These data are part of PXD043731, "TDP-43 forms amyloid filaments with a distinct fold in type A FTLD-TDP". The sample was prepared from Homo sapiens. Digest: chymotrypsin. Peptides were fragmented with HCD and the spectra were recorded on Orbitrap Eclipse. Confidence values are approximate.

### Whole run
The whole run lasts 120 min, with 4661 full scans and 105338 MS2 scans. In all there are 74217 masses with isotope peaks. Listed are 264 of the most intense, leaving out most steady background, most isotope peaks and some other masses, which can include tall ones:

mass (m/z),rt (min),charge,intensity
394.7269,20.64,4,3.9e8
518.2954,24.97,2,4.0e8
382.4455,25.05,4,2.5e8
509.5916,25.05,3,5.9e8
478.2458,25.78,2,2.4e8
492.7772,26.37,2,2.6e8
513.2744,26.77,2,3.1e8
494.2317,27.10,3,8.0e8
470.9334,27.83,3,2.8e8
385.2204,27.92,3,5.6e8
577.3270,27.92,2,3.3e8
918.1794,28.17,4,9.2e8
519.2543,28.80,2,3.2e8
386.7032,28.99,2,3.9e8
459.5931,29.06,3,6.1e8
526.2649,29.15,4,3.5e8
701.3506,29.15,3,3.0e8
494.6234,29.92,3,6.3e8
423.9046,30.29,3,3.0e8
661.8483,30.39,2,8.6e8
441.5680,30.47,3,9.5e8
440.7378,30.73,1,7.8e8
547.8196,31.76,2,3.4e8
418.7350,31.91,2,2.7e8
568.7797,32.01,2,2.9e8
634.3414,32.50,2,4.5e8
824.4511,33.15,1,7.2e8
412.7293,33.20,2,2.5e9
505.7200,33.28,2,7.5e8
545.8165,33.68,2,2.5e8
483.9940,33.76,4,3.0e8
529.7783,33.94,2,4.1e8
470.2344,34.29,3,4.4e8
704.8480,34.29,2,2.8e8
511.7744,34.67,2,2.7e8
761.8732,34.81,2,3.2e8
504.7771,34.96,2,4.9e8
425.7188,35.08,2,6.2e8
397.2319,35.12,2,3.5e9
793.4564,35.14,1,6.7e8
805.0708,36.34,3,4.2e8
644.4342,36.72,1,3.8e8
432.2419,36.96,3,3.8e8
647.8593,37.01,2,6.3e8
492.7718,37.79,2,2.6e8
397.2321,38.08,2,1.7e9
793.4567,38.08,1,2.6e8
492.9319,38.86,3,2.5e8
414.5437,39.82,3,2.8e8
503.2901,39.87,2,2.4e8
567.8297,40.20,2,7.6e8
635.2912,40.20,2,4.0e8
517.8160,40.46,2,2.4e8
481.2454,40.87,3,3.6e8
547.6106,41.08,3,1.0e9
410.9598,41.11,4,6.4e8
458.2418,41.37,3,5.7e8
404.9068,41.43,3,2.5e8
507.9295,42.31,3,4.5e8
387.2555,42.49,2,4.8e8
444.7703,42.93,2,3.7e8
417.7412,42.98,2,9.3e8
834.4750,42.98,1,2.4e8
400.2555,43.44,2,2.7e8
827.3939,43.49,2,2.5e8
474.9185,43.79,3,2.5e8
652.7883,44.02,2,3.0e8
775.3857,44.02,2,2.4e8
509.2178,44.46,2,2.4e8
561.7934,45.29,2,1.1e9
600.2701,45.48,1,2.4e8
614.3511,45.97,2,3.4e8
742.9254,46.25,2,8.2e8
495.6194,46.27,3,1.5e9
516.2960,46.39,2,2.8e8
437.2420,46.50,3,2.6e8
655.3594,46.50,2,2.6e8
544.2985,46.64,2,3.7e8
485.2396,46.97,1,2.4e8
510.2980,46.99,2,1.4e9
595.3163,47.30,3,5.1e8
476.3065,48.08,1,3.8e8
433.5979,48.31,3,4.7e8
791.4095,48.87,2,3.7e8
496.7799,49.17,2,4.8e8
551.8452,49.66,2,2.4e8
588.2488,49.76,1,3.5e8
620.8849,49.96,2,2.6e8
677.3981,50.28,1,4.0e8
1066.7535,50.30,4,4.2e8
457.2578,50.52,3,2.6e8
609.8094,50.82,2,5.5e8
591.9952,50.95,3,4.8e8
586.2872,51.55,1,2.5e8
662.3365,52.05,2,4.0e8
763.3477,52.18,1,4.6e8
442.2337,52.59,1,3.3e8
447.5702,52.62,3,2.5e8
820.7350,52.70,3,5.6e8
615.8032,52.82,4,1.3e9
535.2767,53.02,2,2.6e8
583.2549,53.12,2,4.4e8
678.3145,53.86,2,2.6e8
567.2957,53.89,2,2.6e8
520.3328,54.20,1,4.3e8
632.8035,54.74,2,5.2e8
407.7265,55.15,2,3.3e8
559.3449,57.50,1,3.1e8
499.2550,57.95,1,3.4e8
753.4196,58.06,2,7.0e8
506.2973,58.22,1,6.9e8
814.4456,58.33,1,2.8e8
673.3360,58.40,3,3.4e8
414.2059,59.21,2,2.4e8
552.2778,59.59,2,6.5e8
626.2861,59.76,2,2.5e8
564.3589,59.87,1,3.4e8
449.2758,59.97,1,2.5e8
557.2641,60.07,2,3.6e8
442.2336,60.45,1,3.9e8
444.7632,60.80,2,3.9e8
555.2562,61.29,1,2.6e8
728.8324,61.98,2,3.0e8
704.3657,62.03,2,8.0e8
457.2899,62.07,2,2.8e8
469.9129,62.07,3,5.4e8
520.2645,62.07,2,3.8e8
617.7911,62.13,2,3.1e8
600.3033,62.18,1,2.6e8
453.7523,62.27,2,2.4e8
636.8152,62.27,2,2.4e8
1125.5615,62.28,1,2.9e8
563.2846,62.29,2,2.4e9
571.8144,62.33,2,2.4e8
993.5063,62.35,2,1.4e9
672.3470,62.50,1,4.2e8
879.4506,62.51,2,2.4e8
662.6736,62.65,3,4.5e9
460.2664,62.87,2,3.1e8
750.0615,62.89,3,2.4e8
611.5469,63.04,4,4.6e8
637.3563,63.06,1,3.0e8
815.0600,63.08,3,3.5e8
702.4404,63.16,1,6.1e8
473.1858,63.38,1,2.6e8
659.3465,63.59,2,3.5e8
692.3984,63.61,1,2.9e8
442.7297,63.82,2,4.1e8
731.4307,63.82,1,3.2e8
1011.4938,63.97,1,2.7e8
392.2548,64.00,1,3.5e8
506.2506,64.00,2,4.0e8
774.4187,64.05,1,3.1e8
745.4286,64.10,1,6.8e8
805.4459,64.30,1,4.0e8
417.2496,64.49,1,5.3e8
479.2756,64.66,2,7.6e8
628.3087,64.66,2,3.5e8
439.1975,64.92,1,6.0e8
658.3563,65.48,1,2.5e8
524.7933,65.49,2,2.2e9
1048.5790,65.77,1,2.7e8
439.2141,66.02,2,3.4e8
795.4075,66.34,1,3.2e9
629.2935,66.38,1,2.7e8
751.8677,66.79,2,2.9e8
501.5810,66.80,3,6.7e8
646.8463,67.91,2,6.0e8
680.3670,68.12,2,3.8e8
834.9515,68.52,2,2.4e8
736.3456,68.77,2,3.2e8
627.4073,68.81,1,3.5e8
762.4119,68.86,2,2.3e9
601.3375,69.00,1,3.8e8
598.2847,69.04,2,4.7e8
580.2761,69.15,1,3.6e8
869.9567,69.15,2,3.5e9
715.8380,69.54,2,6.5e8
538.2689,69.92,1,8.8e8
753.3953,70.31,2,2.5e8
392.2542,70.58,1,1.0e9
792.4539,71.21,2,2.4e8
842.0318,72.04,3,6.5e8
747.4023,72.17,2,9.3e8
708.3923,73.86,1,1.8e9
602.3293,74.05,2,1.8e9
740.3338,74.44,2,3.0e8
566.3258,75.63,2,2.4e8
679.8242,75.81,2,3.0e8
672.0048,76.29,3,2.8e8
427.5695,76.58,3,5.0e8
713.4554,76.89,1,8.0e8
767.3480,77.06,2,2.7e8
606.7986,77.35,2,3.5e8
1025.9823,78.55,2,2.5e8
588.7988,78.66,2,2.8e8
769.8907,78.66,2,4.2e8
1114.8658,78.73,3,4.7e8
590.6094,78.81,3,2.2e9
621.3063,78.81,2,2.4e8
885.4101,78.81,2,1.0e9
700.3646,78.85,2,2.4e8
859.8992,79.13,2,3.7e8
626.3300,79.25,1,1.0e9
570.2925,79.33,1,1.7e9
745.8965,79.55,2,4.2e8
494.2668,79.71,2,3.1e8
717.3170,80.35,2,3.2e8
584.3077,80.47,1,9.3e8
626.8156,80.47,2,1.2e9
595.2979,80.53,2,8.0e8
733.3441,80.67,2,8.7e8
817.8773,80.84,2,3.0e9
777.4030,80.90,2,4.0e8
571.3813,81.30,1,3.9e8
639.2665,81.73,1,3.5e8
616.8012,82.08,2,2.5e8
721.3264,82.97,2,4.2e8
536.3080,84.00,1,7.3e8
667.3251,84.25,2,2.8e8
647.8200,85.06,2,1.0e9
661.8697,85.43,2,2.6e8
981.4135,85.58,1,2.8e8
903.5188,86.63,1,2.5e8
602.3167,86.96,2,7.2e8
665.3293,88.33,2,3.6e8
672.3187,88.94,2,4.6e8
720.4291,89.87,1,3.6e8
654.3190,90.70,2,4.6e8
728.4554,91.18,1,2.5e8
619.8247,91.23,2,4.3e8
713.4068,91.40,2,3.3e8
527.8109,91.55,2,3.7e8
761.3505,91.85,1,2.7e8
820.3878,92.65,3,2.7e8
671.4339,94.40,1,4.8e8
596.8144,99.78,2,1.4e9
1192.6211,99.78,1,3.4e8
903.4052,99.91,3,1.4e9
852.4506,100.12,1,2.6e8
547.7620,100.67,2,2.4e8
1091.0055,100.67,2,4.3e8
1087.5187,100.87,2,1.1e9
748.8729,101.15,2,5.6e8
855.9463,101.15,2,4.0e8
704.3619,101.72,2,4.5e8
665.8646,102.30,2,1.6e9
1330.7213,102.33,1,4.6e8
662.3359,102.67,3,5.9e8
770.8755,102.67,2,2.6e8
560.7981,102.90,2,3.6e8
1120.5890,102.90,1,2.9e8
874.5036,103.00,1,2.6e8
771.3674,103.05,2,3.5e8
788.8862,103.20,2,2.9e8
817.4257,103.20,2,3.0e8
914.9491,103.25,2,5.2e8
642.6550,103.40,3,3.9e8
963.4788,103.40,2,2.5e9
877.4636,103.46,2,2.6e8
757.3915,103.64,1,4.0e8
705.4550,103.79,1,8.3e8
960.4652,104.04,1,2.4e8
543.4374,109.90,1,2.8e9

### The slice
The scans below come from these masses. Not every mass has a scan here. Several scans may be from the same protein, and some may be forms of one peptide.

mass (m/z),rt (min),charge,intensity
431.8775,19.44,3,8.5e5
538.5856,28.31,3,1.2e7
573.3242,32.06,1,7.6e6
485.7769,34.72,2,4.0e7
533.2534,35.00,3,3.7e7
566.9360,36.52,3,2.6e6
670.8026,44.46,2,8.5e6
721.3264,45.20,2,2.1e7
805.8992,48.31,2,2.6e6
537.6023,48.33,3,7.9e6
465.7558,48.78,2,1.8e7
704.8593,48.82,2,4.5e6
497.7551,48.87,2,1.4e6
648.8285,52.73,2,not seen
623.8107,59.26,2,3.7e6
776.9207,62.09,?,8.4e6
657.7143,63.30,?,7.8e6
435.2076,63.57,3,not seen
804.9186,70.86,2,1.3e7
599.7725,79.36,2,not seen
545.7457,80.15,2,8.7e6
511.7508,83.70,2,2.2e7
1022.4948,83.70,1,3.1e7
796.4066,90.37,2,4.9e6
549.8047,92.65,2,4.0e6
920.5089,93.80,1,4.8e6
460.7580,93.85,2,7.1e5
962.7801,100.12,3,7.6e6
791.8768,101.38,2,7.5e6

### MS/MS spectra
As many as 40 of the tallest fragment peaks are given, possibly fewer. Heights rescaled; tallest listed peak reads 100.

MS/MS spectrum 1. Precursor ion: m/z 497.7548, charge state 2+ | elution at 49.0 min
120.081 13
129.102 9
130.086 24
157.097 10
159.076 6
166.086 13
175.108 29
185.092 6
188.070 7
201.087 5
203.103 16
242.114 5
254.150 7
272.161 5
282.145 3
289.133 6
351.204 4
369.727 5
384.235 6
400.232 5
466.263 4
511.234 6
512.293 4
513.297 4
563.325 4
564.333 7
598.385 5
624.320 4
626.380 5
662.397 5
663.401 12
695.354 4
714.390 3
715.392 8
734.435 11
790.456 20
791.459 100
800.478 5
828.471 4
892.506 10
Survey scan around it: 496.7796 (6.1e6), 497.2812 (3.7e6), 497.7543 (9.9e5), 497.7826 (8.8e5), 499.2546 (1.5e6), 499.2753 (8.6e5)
Top candidate: EAVAIC(cam)KGF - 0.90
Annotated peaks: {"imm F": 120.08, "y1": 166.09, "b2": 201.09, "a3": 272.16, "b3-H2O": 282.15, "y3": 351.20, "b5-H2O": 466.26, "y4": 511.23, "y5": 624.32, "y6": 695.35}

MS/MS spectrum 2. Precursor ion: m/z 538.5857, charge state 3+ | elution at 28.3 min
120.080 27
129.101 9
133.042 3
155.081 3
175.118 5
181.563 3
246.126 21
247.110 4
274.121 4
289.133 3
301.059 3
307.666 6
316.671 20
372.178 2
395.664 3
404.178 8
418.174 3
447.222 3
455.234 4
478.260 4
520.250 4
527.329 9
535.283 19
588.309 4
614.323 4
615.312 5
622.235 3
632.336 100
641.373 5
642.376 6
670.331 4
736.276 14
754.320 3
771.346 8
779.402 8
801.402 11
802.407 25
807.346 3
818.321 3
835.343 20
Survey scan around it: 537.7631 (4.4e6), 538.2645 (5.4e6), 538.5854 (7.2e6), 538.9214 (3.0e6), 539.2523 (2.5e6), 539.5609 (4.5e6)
Top candidate: GM(ox)C(cam)KENVFPGTTTR - 0.99
Annotated peaks: {"imm F": 120.08, "imm C(cam)": 133.04, "internal-PG": 155.08, "y1": 175.12, "internal-C(cam)K": 289.13, "y6-H2O²⁺": 307.67, "y6²⁺": 316.67, "b7²⁺": 418.17, "y4": 478.26, "y5": 535.28, "y6-H2O": 614.32, "y6-NH3": 615.31, "b5": 622.24, "y6": 632.34, "b6": 736.28, "b7-CH4SO": 771.35, "y7": 779.40, "a7": 807.35, "b7-NH3": 818.32, "b7": 835.34}

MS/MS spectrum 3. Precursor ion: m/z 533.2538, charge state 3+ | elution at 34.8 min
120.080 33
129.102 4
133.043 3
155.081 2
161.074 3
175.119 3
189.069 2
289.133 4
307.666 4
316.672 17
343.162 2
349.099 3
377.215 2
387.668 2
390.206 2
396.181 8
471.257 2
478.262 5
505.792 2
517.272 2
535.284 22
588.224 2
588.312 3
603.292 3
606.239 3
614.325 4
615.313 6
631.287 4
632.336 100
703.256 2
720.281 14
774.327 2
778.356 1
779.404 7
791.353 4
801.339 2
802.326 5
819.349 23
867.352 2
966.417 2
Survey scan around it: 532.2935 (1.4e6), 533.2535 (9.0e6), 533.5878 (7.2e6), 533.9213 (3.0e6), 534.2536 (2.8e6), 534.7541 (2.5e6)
Relative to scan 2, this peptide measures about 16.00 Da lighter. Recurring here: scan 2's y1, y4, y5, y6, y6²⁺ and y7. Shifted by that mass: that scan's b5 to 606.24, b6 to 720.28, b7 to 819.35.
Top candidate: GMC(cam)KENVFPGTTTR - 0.99
Annotated peaks: {"imm F": 120.08, "imm C(cam)": 133.04, "internal-PG": 155.08, "a2": 161.07, "y1": 175.12, "b2": 189.07, "internal-C(cam)K": 289.13, "y6-H2O²⁺": 307.67, "y6²⁺": 316.67, "internal-ENV": 343.16, "b3": 349.10, "y3": 377.22, "y7²⁺": 390.21, "internal-KENV": 471.26, "y4": 478.26, "y5-H2O": 517.27, "y5": 535.28, "b5-H2O": 588.22, "b5": 606.24, "y6-H2O": 614.33, "y6-NH3": 615.31, "y6": 632.34, "b6-NH3": 703.26, "b6": 720.28, "y7": 779.40, "a7": 791.35, "b7-H2O": 801.34, "b7-NH3": 802.33, "b7": 819.35, "b8": 966.42}

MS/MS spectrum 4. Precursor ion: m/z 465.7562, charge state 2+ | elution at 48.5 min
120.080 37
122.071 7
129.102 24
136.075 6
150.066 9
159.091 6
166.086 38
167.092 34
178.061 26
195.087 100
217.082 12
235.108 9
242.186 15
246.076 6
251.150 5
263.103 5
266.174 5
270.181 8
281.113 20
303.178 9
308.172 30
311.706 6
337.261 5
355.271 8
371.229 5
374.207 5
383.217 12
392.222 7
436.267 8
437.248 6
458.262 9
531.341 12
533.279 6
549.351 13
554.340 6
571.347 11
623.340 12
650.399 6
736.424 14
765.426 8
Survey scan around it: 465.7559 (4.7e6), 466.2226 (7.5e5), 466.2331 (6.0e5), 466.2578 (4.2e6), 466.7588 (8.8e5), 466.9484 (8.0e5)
Top candidate: GHIKITDF - 0.80; else GHIKLTDF - 0.15
Mass alone cannot separate the I and L versions.
Annotated peaks, assuming the first: {"imm F": 120.08, "y1": 166.09, "a2": 167.09, "b2": 195.09, "internal-TD": 217.08, "internal-IK": 242.19, "internal-HI": 251.15, "y2-H2O": 263.10, "b5-H2O²⁺": 266.17, "y2": 281.11, "b3": 308.17, "internal-IKI": 355.27, "b7-H2O²⁺": 374.21, "b7²⁺": 383.22, "b4": 436.27, "y7²⁺": 437.25, "internal-KITD": 458.26, "b5-H2O": 531.34, "b5": 549.35, "y5": 623.34, "b6": 650.40, "y6": 736.42, "b7": 765.43}

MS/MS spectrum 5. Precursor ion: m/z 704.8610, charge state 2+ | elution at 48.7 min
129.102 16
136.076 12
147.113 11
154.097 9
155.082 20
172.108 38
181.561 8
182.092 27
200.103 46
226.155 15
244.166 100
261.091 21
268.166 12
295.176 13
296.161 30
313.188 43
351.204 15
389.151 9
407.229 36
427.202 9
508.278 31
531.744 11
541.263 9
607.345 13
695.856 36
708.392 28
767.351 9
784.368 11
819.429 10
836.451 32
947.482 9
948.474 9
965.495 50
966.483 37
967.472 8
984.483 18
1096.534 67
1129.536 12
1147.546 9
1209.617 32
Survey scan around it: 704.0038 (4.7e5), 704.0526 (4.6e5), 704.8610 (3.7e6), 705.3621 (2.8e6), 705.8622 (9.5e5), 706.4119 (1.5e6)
Top candidate: QAIMEQTVTYPK - 0.99
Annotated peaks: {"y1-H2O": 129.10, "imm Y": 136.08, "y1": 147.11, "a2": 172.11, "b2-H2O": 182.09, "b2": 200.10, "y2-H2O": 226.16, "y2": 244.17, "internal-ME": 261.09, "b3-H2O": 295.18, "b3-NH3": 296.16, "b3": 313.19, "internal-MEQ": 389.15, "y3": 407.23, "b4-NH3": 427.20, "y4": 508.28, "y5": 607.35, "precursor-H2O²⁺": 695.86, "y6": 708.39, "b7-H2O": 784.37, "y7-NH3": 819.43, "y7": 836.45, "y8-H2O": 947.48, "y8-NH3": 948.47, "y8": 965.50, "b9-H2O": 984.48, "y9": 1096.53, "b10-H2O": 1147.55, "y10": 1209.62}

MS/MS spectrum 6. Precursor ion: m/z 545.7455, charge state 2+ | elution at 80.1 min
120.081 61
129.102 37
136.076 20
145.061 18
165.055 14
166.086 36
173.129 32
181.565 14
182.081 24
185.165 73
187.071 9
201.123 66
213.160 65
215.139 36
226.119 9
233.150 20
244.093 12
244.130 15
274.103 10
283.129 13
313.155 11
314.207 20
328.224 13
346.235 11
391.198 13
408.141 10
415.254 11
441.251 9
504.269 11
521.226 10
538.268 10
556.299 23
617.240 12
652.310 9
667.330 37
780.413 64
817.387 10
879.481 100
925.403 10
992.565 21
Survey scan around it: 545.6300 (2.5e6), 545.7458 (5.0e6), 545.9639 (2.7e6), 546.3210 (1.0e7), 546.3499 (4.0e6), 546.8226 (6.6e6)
Top candidate: SGENFDKFF - 0.90
Annotated peaks: {"imm F": 120.08, "b2": 145.06, "y1": 166.09, "b3": 274.10, "y2": 313.16, "y3": 441.25, "y4-H2O": 538.27, "y6": 817.39, "b8": 925.40}

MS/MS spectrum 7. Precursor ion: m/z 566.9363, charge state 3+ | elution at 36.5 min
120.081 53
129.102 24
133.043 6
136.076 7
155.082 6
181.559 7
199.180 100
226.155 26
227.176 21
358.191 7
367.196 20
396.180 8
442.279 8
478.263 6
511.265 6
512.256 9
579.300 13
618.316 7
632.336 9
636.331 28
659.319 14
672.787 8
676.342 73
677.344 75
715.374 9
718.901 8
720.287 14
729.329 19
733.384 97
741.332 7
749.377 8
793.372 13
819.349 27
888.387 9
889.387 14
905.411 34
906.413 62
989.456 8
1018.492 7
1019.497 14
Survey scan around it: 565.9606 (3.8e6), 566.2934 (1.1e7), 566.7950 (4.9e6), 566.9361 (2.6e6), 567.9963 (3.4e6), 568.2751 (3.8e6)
Relative to scan 3, the neutral mass is about 101.05 Da heavier. Recurring here: that scan's b6 and b7. Moved by the same mass, divided by the ion's charge: scan 3's y3 to 478.26 (y4 here), y5 to 636.33 (y6 here), y6 to 733.38 (y7 here), y6²⁺ to 367.20 (y7²⁺ here).
Top candidate: GMC(cam)KENVFPGTTTRT - 0.90
Annotated peaks: {"imm F": 120.08, "imm C(cam)": 133.04, "y7-H2O²⁺": 358.19, "y7²⁺": 367.20, "y4": 478.26, "y6-H2O": 618.32, "y6": 636.33, "y7-H2O": 715.37, "b6": 720.29, "y7": 733.38, "b7": 819.35}

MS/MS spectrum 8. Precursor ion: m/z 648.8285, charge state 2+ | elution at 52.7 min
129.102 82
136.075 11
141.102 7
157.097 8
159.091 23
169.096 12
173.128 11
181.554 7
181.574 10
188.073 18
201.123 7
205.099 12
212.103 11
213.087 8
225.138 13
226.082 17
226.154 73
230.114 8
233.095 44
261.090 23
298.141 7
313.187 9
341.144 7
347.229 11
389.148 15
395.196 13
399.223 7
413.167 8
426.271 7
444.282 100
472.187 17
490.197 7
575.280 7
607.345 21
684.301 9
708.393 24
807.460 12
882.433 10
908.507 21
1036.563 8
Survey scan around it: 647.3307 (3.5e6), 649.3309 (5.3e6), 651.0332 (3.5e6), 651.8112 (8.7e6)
Top candidate: MEQTVTYPKSL - 0.99
Annotated peaks: {"imm Y": 136.08, "y2-H2O": 201.12, "internal-QT-H2O": 212.10, "internal-PK": 226.15, "internal-QT": 230.11, "a2": 233.10, "b2": 261.09, "internal-PKS": 313.19, "y3": 347.23, "b3": 389.15, "y4-H2O": 426.27, "y4": 444.28, "b4-H2O": 472.19, "b4": 490.20, "y5": 607.35, "y6": 708.39, "y7": 807.46, "y8": 908.51, "y9": 1036.56}

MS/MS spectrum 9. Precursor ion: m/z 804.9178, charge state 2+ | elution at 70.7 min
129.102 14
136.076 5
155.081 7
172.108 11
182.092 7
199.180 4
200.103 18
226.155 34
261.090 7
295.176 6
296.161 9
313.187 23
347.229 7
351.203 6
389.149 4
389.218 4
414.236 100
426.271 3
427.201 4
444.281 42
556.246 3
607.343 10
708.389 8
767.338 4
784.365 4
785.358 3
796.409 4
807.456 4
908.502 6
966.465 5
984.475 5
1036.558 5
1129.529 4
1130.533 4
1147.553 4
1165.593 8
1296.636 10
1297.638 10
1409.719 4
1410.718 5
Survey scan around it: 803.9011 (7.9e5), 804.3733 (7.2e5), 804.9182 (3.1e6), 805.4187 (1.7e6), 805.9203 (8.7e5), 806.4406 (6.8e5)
Compared with scan 5, this peptide measures about 200.11 Da heavier. Shared peaks include scan 5's b2 and b3. Shifted by that mass: scan 5's y1 to 347.23 (y3 here), y2 to 444.28 (y4 here), y3 to 607.34 (y5 here), y4 to 708.39 (y6 here), y5 to 807.46 (y7 here).
Top candidate: QAIMEQTVTYPKSL - 0.99
Annotated peaks: {"imm Y": 136.08, "a2": 172.11, "b2-H2O": 182.09, "b2": 200.10, "internal-PK": 226.16, "internal-ME": 261.09, "b3-H2O": 295.18, "b3-NH3": 296.16, "b3": 313.19, "y3": 347.23, "internal-MEQ": 389.15, "internal-YPK": 389.22, "y4-H2O": 426.27, "b4-NH3": 427.20, "y4": 444.28, "b5-NH3": 556.25, "y5": 607.34, "y6": 708.39, "b7-H2O": 784.37, "b7-NH3": 785.36, "precursor-NH3²⁺": 796.41, "y7": 807.46, "y8": 908.50, "b9-H2O": 984.48, "y9": 1036.56, "b10-H2O": 1147.55, "y10": 1165.59, "y11": 1296.64, "y11 13C": 1297.64, "y12": 1409.72, "y12 13C": 1410.72}

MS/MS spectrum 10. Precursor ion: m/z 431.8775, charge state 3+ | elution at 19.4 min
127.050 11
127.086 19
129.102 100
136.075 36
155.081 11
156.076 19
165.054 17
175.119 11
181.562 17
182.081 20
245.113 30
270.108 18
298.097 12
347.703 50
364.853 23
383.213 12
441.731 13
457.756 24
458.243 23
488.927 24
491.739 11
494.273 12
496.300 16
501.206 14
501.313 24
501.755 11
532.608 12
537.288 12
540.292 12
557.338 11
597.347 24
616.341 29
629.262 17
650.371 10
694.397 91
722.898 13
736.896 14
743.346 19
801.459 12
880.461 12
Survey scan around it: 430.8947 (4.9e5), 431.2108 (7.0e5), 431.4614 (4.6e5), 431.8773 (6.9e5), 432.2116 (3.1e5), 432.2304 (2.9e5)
Top candidate: GSGPDGEPTIRAH - 0.99
Annotated peaks: {"b2-H2O": 127.05, "y1": 156.08, "internal-GPD": 270.11, "y6²⁺": 347.70, "y10³⁺": 364.85, "y3": 383.21, "y4": 496.30, "y5": 597.35, "y6": 694.40, "y8": 880.46}

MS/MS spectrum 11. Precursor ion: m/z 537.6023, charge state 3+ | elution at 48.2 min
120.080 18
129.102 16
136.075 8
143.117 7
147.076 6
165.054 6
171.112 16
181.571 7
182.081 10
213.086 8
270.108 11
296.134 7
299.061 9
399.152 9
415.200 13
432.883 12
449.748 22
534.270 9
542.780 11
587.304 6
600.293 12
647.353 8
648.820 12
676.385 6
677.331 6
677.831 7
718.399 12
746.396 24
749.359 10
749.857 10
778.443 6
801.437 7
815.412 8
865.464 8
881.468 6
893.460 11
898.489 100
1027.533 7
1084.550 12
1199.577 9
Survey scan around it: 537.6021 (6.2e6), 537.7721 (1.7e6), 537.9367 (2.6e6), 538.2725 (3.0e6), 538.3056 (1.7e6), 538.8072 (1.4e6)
Top candidate: LGSGPDGEPTIRAHGF - 0.99
Annotated peaks: {"imm F": 120.08, "a2": 143.12, "b2": 171.11, "internal-PD": 213.09, "internal-GPD": 270.11, "internal-PDGE": 399.15, "y8²⁺": 449.75, "y10-NH3²⁺": 534.27, "y10²⁺": 542.78, "y5": 587.30, "y11²⁺": 600.29, "y12²⁺": 648.82, "internal-PTIRAH": 676.39, "y13²⁺": 677.33, "y13²⁺ 13C": 677.83, "y15²⁺": 749.36, "y15²⁺ 13C": 749.86, "y7": 801.44, "y8-NH3": 881.47, "y8": 898.49, "y9": 1027.53, "y10": 1084.55, "y11": 1199.58}

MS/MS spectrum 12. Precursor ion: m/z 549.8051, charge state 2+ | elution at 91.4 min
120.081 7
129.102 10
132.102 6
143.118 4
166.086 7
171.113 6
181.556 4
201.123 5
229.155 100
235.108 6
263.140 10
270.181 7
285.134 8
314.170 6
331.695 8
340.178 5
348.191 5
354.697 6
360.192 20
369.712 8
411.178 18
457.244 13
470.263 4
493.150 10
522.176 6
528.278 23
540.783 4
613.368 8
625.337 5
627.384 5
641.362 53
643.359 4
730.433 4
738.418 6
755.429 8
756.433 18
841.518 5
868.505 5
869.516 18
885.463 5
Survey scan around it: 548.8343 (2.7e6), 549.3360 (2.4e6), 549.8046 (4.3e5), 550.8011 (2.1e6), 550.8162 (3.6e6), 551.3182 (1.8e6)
Top candidate: ERLEIPPPF picked at isotope +1 - 0.99
Annotated peaks: {"imm F": 120.08, "y1": 166.09, "y2": 263.14, "y3": 360.19, "b6²⁺": 369.71, "y4": 457.24, "b4": 528.28, "a5": 613.37, "b5": 641.36, "b6": 738.42}

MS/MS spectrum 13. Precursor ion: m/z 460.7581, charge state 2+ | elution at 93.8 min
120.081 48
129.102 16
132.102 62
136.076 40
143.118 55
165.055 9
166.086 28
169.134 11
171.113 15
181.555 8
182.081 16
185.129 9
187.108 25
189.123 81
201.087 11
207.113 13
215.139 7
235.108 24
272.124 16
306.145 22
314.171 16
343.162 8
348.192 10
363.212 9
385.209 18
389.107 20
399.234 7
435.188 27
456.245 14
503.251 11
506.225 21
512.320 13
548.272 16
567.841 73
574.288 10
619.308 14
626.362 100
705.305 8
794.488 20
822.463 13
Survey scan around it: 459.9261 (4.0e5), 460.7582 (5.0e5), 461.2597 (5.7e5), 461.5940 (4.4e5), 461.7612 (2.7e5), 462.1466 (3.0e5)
Top candidate: YAAEIAIGL - 0.98
Annotated peaks: {"y1": 132.10, "imm Y": 136.08, "y2-H2O": 171.11, "y2": 189.12, "a2": 207.11, "b2": 235.11, "internal-AAE": 272.12, "b3": 306.15, "internal-AEI": 314.17, "internal-AAEI": 385.21, "b4": 435.19, "b5": 548.27, "b6": 619.31}

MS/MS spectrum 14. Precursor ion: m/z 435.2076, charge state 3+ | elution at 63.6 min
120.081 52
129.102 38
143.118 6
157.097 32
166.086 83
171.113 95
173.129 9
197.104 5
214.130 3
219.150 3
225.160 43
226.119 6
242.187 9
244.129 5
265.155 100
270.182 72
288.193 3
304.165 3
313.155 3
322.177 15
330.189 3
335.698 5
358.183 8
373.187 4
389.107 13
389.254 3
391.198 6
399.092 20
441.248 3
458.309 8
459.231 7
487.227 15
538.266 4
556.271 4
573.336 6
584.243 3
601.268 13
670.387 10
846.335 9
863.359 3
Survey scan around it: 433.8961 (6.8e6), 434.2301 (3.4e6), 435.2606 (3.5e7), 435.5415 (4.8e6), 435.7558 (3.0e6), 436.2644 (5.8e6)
Relative to scan 6, this peptide measures about 213.12 Da heavier. Shared peaks include that scan's y1, y2 and y3. Moved by the same mass: scan 6's b2 to 358.18 (b4 here), b3 to 487.23 (b5 here).
Top candidate: GRSGENFDKFF - 0.99
Annotated peaks: {"imm F": 120.08, "y1": 166.09, "b2-NH3": 197.10, "b2": 214.13, "y2": 313.16, "a4": 330.19, "b4": 358.18, "internal-FDK": 391.20, "y3": 441.25, "a5": 459.23, "b5": 487.23, "y4-H2O": 538.27, "y4": 556.27, "b6-NH3": 584.24, "b6": 601.27, "b8-NH3": 846.34, "b8": 863.36}

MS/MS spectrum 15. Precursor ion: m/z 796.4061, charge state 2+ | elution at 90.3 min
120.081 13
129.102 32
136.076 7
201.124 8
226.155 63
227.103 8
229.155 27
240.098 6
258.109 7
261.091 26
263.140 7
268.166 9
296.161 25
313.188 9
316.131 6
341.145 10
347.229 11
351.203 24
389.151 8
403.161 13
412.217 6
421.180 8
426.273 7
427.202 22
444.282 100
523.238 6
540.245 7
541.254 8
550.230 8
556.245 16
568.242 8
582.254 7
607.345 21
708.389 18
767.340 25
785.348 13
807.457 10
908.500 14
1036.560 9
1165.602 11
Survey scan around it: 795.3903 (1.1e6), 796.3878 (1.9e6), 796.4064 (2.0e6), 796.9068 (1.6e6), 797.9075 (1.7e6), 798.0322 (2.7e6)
Relative to scan 9, this peptide measures about 17.02 Da lighter. Recurring here: that scan's y3, y4, y5, y6, y7, y8, y9 and y10. Shifted by that mass: scan 9's b3 to 296.16.
Top candidate: (pyro)-QAIMEQTVTYPKSL - 0.99
Annotated peaks: {"imm Y": 136.08, "y2-H2O": 201.12, "internal-PK": 226.16, "internal-EQ-H2O": 240.10, "internal-EQ": 258.11, "internal-ME": 261.09, "a3": 268.17, "b3": 296.16, "internal-PKS": 313.19, "y3": 347.23, "internal-MEQ": 389.15, "y4-H2O": 426.27, "b4": 427.20, "y4": 444.28, "b5": 556.25, "y5": 607.35, "y6": 708.39, "b7-H2O": 767.34, "b7": 785.35, "y7": 807.46, "y8": 908.50, "y9": 1036.56, "y10": 1165.60}

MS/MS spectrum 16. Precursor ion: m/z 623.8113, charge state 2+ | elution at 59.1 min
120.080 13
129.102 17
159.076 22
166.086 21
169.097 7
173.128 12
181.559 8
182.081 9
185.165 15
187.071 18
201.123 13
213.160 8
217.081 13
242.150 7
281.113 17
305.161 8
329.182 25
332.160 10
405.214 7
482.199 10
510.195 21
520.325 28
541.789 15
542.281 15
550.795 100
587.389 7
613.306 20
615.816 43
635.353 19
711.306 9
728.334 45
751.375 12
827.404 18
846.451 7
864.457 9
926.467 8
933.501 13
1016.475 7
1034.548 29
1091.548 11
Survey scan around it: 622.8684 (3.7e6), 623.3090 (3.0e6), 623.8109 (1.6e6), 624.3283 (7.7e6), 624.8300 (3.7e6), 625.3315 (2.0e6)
Top candidate: DAEGHIKITDF picked at isotope +1 - 0.99
Annotated peaks: {"imm F": 120.08, "a2": 159.08, "y1": 166.09, "b2": 187.07, "y2": 281.11, "a5": 482.20, "b5": 510.20, "b7": 751.38, "b8-H2O": 846.45, "b8": 864.46}

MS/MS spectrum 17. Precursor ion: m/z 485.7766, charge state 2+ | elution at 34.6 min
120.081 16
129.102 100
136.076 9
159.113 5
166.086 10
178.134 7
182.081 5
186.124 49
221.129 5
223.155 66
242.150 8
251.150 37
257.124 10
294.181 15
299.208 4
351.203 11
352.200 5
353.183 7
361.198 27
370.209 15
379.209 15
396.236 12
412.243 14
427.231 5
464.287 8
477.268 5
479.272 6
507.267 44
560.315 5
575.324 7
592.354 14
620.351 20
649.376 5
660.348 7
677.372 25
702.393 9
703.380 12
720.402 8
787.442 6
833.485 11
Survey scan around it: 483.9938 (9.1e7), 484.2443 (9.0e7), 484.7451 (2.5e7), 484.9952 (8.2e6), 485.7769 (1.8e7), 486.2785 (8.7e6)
Top candidate: HIQQLGKF - 0.99
Annotated peaks: {"imm F": 120.08, "y1": 166.09, "internal-GK": 186.12, "a2": 223.16, "internal-IQ": 242.15, "b2": 251.15, "internal-QQ": 257.12, "y2": 294.18, "internal-LGK": 299.21, "y3": 351.20, "b3-H2O": 361.20, "internal-IQQ": 370.21, "b3": 379.21, "internal-QQLG": 427.23, "y4": 464.29, "precursor-NH3²⁺": 477.27, "a4": 479.27, "b4": 507.27, "y5-NH3": 575.32, "a5": 592.35, "b5": 620.35, "a6": 649.38, "b6-NH3": 660.35, "b6": 677.37, "y6-NH3": 703.38, "y6": 720.40, "y7": 833.49}

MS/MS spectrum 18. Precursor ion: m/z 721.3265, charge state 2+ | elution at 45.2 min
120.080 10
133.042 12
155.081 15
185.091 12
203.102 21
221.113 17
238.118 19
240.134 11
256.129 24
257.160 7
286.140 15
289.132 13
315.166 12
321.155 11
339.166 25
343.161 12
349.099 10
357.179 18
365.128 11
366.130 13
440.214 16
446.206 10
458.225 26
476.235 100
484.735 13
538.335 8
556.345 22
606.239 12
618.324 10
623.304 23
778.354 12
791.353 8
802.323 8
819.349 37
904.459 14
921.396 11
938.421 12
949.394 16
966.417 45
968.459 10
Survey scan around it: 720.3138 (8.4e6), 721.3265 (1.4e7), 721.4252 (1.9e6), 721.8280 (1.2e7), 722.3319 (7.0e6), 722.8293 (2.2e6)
Against scan 3, the neutral mass is about 156.10 Da lighter. Shared peaks include that scan's b3, b5, b7 and b8. Shifted by that mass: that scan's y3 to 221.11 (y2 here), y6 to 476.24 (y5 here), y7 to 623.30 (y6 here).
Top candidate: GMC(cam)KENVFPGTTT - 0.90
Annotated peaks: {"imm F": 120.08, "imm C(cam)": 133.04, "internal-PG": 155.08, "y2-H2O": 203.10, "y2": 221.11, "internal-PGT-H2O": 238.12, "internal-PGT": 256.13, "internal-C(cam)K": 289.13, "internal-ENV": 343.16, "b3": 349.10, "internal-PGTT": 357.18, "y5-H2O": 458.23, "y5": 476.24, "b5": 606.24, "y6": 623.30, "a7": 791.35, "b7-NH3": 802.32, "b7": 819.35, "a8": 938.42, "b8-NH3": 949.39, "b8": 966.42}

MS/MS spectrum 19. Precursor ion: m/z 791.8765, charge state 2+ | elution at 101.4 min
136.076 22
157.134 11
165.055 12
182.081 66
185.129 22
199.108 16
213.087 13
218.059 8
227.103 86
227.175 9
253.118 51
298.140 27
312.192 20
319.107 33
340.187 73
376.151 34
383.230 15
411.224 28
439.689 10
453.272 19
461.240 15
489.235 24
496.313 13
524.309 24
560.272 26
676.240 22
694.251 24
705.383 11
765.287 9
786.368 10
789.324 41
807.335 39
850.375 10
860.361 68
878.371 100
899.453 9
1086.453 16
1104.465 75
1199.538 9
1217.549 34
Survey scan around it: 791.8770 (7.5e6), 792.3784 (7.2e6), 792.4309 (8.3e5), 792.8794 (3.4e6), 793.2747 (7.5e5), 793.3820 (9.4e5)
Top candidate: C(cam)GTPDYIAPEIIAY - 0.99
Annotated peaks: {"imm Y": 136.08, "internal-IA-CO": 157.13, "y1": 182.08, "internal-IA": 185.13, "internal-TP": 199.11, "internal-PD": 213.09, "b2": 218.06, "internal-PE": 227.10, "internal-II": 227.18, "y2": 253.12, "internal-APE": 298.14, "b3": 319.11, "internal-PEI": 340.19, "internal-PDY": 376.15, "internal-IAPE": 411.22, "internal-PEII": 453.27, "internal-PDYI": 489.24, "internal-PEIIA": 524.31, "internal-PDYIA": 560.27, "b6-H2O": 676.24, "b6": 694.25, "y6": 705.38, "b7-H2O": 789.32, "b7": 807.34, "a8": 850.38, "b8-H2O": 860.36, "b8": 878.37, "b10-H2O": 1086.45, "b10": 1104.47, "b11-H2O": 1199.54, "b11": 1217.55}

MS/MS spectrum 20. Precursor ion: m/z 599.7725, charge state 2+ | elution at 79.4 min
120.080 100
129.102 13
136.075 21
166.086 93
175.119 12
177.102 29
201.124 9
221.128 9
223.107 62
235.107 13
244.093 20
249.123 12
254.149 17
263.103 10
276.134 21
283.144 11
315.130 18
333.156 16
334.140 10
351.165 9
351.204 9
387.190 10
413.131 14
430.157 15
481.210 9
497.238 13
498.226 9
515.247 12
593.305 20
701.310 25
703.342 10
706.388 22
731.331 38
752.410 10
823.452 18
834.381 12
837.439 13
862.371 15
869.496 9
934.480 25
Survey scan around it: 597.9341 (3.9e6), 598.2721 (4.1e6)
Top candidate: ASIDQADFQGF - 0.99
Annotated peaks: {"imm F": 120.08, "y1": 166.09, "internal-SI": 201.12, "y2": 223.11, "internal-DF-CO": 235.11, "internal-DQ": 244.09, "b3-H2O": 254.15, "internal-DF": 263.10, "internal-FQ": 276.13, "internal-DQA": 315.13, "y3-H2O": 333.16, "y3-NH3": 334.14, "y3": 351.17, "b4": 387.19, "internal-DQAD": 430.16, "y4-NH3": 481.21, "b5-H2O": 497.24, "b5": 515.25, "b7": 701.31}

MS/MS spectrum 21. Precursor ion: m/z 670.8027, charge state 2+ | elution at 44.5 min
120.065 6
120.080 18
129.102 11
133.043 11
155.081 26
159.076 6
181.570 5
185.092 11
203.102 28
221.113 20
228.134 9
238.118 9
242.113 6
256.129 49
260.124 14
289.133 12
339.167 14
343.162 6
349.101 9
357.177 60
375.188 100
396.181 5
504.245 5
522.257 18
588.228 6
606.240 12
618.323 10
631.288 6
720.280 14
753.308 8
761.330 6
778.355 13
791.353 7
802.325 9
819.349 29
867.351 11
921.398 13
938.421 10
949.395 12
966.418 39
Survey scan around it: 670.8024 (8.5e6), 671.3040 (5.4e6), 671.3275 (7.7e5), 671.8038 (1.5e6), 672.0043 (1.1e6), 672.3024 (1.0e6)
Relative to scan 18, the neutral mass is about 101.05 Da lighter. Shared peaks include scan 18's b3, b5, b7, b8 and y2. Shifted by that mass: scan 18's y5 to 375.19 (y4 here), y6 to 522.26 (y5 here).
Top candidate: GMC(cam)KENVFPGTT - 0.99
Annotated peaks: {"y1": 120.07, "imm F": 120.08, "imm C(cam)": 133.04, "internal-PG": 155.08, "internal-GT": 159.08, "y2-H2O": 203.10, "y2": 221.11, "internal-PGT-H2O": 238.12, "internal-PGT": 256.13, "y3-H2O": 260.12, "internal-C(cam)K": 289.13, "internal-ENV": 343.16, "b3": 349.10, "y4-H2O": 357.18, "y4": 375.19, "y5-H2O": 504.25, "y5": 522.26, "b5-H2O": 588.23, "b5": 606.24, "b6": 720.28, "a7": 791.35, "b7-NH3": 802.33, "b7": 819.35, "a8": 938.42, "b8-NH3": 949.40, "b8": 966.42}

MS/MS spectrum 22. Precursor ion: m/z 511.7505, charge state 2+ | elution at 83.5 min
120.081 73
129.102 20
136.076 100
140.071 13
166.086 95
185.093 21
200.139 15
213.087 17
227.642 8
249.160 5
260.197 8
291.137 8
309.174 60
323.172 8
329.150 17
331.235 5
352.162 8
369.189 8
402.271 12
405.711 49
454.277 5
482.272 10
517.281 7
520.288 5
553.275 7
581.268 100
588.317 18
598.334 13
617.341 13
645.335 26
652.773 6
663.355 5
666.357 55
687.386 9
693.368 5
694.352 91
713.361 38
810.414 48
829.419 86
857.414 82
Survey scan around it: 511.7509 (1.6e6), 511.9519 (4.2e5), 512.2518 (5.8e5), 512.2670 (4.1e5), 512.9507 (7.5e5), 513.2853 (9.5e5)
Top candidate: (pyro)-QTPDRLYF - 0.99
Annotated peaks: {"imm F": 120.08, "imm Y": 136.08, "y1": 166.09, "a2": 185.09, "b2": 213.09, "b5²⁺": 291.14, "y2": 329.15, "internal-PDR": 369.19, "y6²⁺": 405.71, "internal-PDRL": 482.27, "a5": 553.28, "b5": 581.27, "y4": 598.33, "internal-PDRLY": 645.34, "a6": 666.36, "b6": 694.35, "y5": 713.36, "y6": 810.41, "a7": 829.42, "b7": 857.41}
Likely also present: KSLGMAVEDTVAAKL [z=3] - y2 260.20, y3 331.24, y4 402.27, b5 517.28, b6 588.32, b7 687.39

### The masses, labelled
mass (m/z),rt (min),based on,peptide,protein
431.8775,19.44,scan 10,GSGPDGEPTIRAH,PRKCG
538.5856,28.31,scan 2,GM(ox)C(cam)KENVFPGTTTR,PRKCG
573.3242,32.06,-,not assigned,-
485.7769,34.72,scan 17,HIQQLGKF,PRKCG
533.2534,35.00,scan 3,GMC(cam)KENVFPGTTTR,PRKCG
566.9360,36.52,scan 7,GMC(cam)KENVFPGTTTRT,PRKCG
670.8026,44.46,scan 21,GMC(cam)KENVFPGTT,PRKCG
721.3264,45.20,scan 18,GMC(cam)KENVFPGTTT,PRKCG
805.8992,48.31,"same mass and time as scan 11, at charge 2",LGSGPDGEPTIRAHGF,PRKCG
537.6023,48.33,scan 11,LGSGPDGEPTIRAHGF,PRKCG
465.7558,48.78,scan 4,GHIKITDF (I or L uncertain),PRKCG (or a close relative)
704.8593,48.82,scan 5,QAIMEQTVTYPK,PRKCG
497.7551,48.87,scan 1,EAVAIC(cam)KGF,PRKCG
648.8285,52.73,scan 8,MEQTVTYPKSL,PRKCG
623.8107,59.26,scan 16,DAEGHIKITDF picked at isotope +1,PRKCG
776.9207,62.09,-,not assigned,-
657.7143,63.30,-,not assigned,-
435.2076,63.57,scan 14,GRSGENFDKFF,PRKCG
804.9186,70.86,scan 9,QAIMEQTVTYPKSL,PRKCG
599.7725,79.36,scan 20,ASIDQADFQGF,PRKCG
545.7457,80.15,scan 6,SGENFDKFF,PRKCG
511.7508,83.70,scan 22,(pyro)-QTPDRLYF,PRKCG
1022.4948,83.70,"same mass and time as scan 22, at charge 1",(pyro)-QTPDRLYF,PRKCG
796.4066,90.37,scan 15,(pyro)-QAIMEQTVTYPKSL,PRKCG
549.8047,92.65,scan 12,ERLEIPPPF picked at isotope +1,PRKCG
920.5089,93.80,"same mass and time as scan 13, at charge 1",YAAEIAIGL,PRKCG (or a close relative)
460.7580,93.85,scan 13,YAAEIAIGL,PRKCG (or a close relative)
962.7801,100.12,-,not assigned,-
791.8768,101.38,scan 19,C(cam)GTPDYIAPEIIAY,PRKCG (or a close relative)

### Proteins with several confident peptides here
- Scans 1, 2, 3, 4, 5, 6, 7, 8, 9, 10, 11, 12, 13, 14, 15, 16, 17, 18, 19, 20, 21 and 22: 20 peptides of Protein kinase C gamma type (PRKCG, P05129). These scans cover residues 425-432, 445-452, 460-468, 489-514, 516-529, 565-578, 581-589, 598-613, 623-631, 637-647 and 663-673 of its 697 residues. 3 of the peptides could also come from a close relative.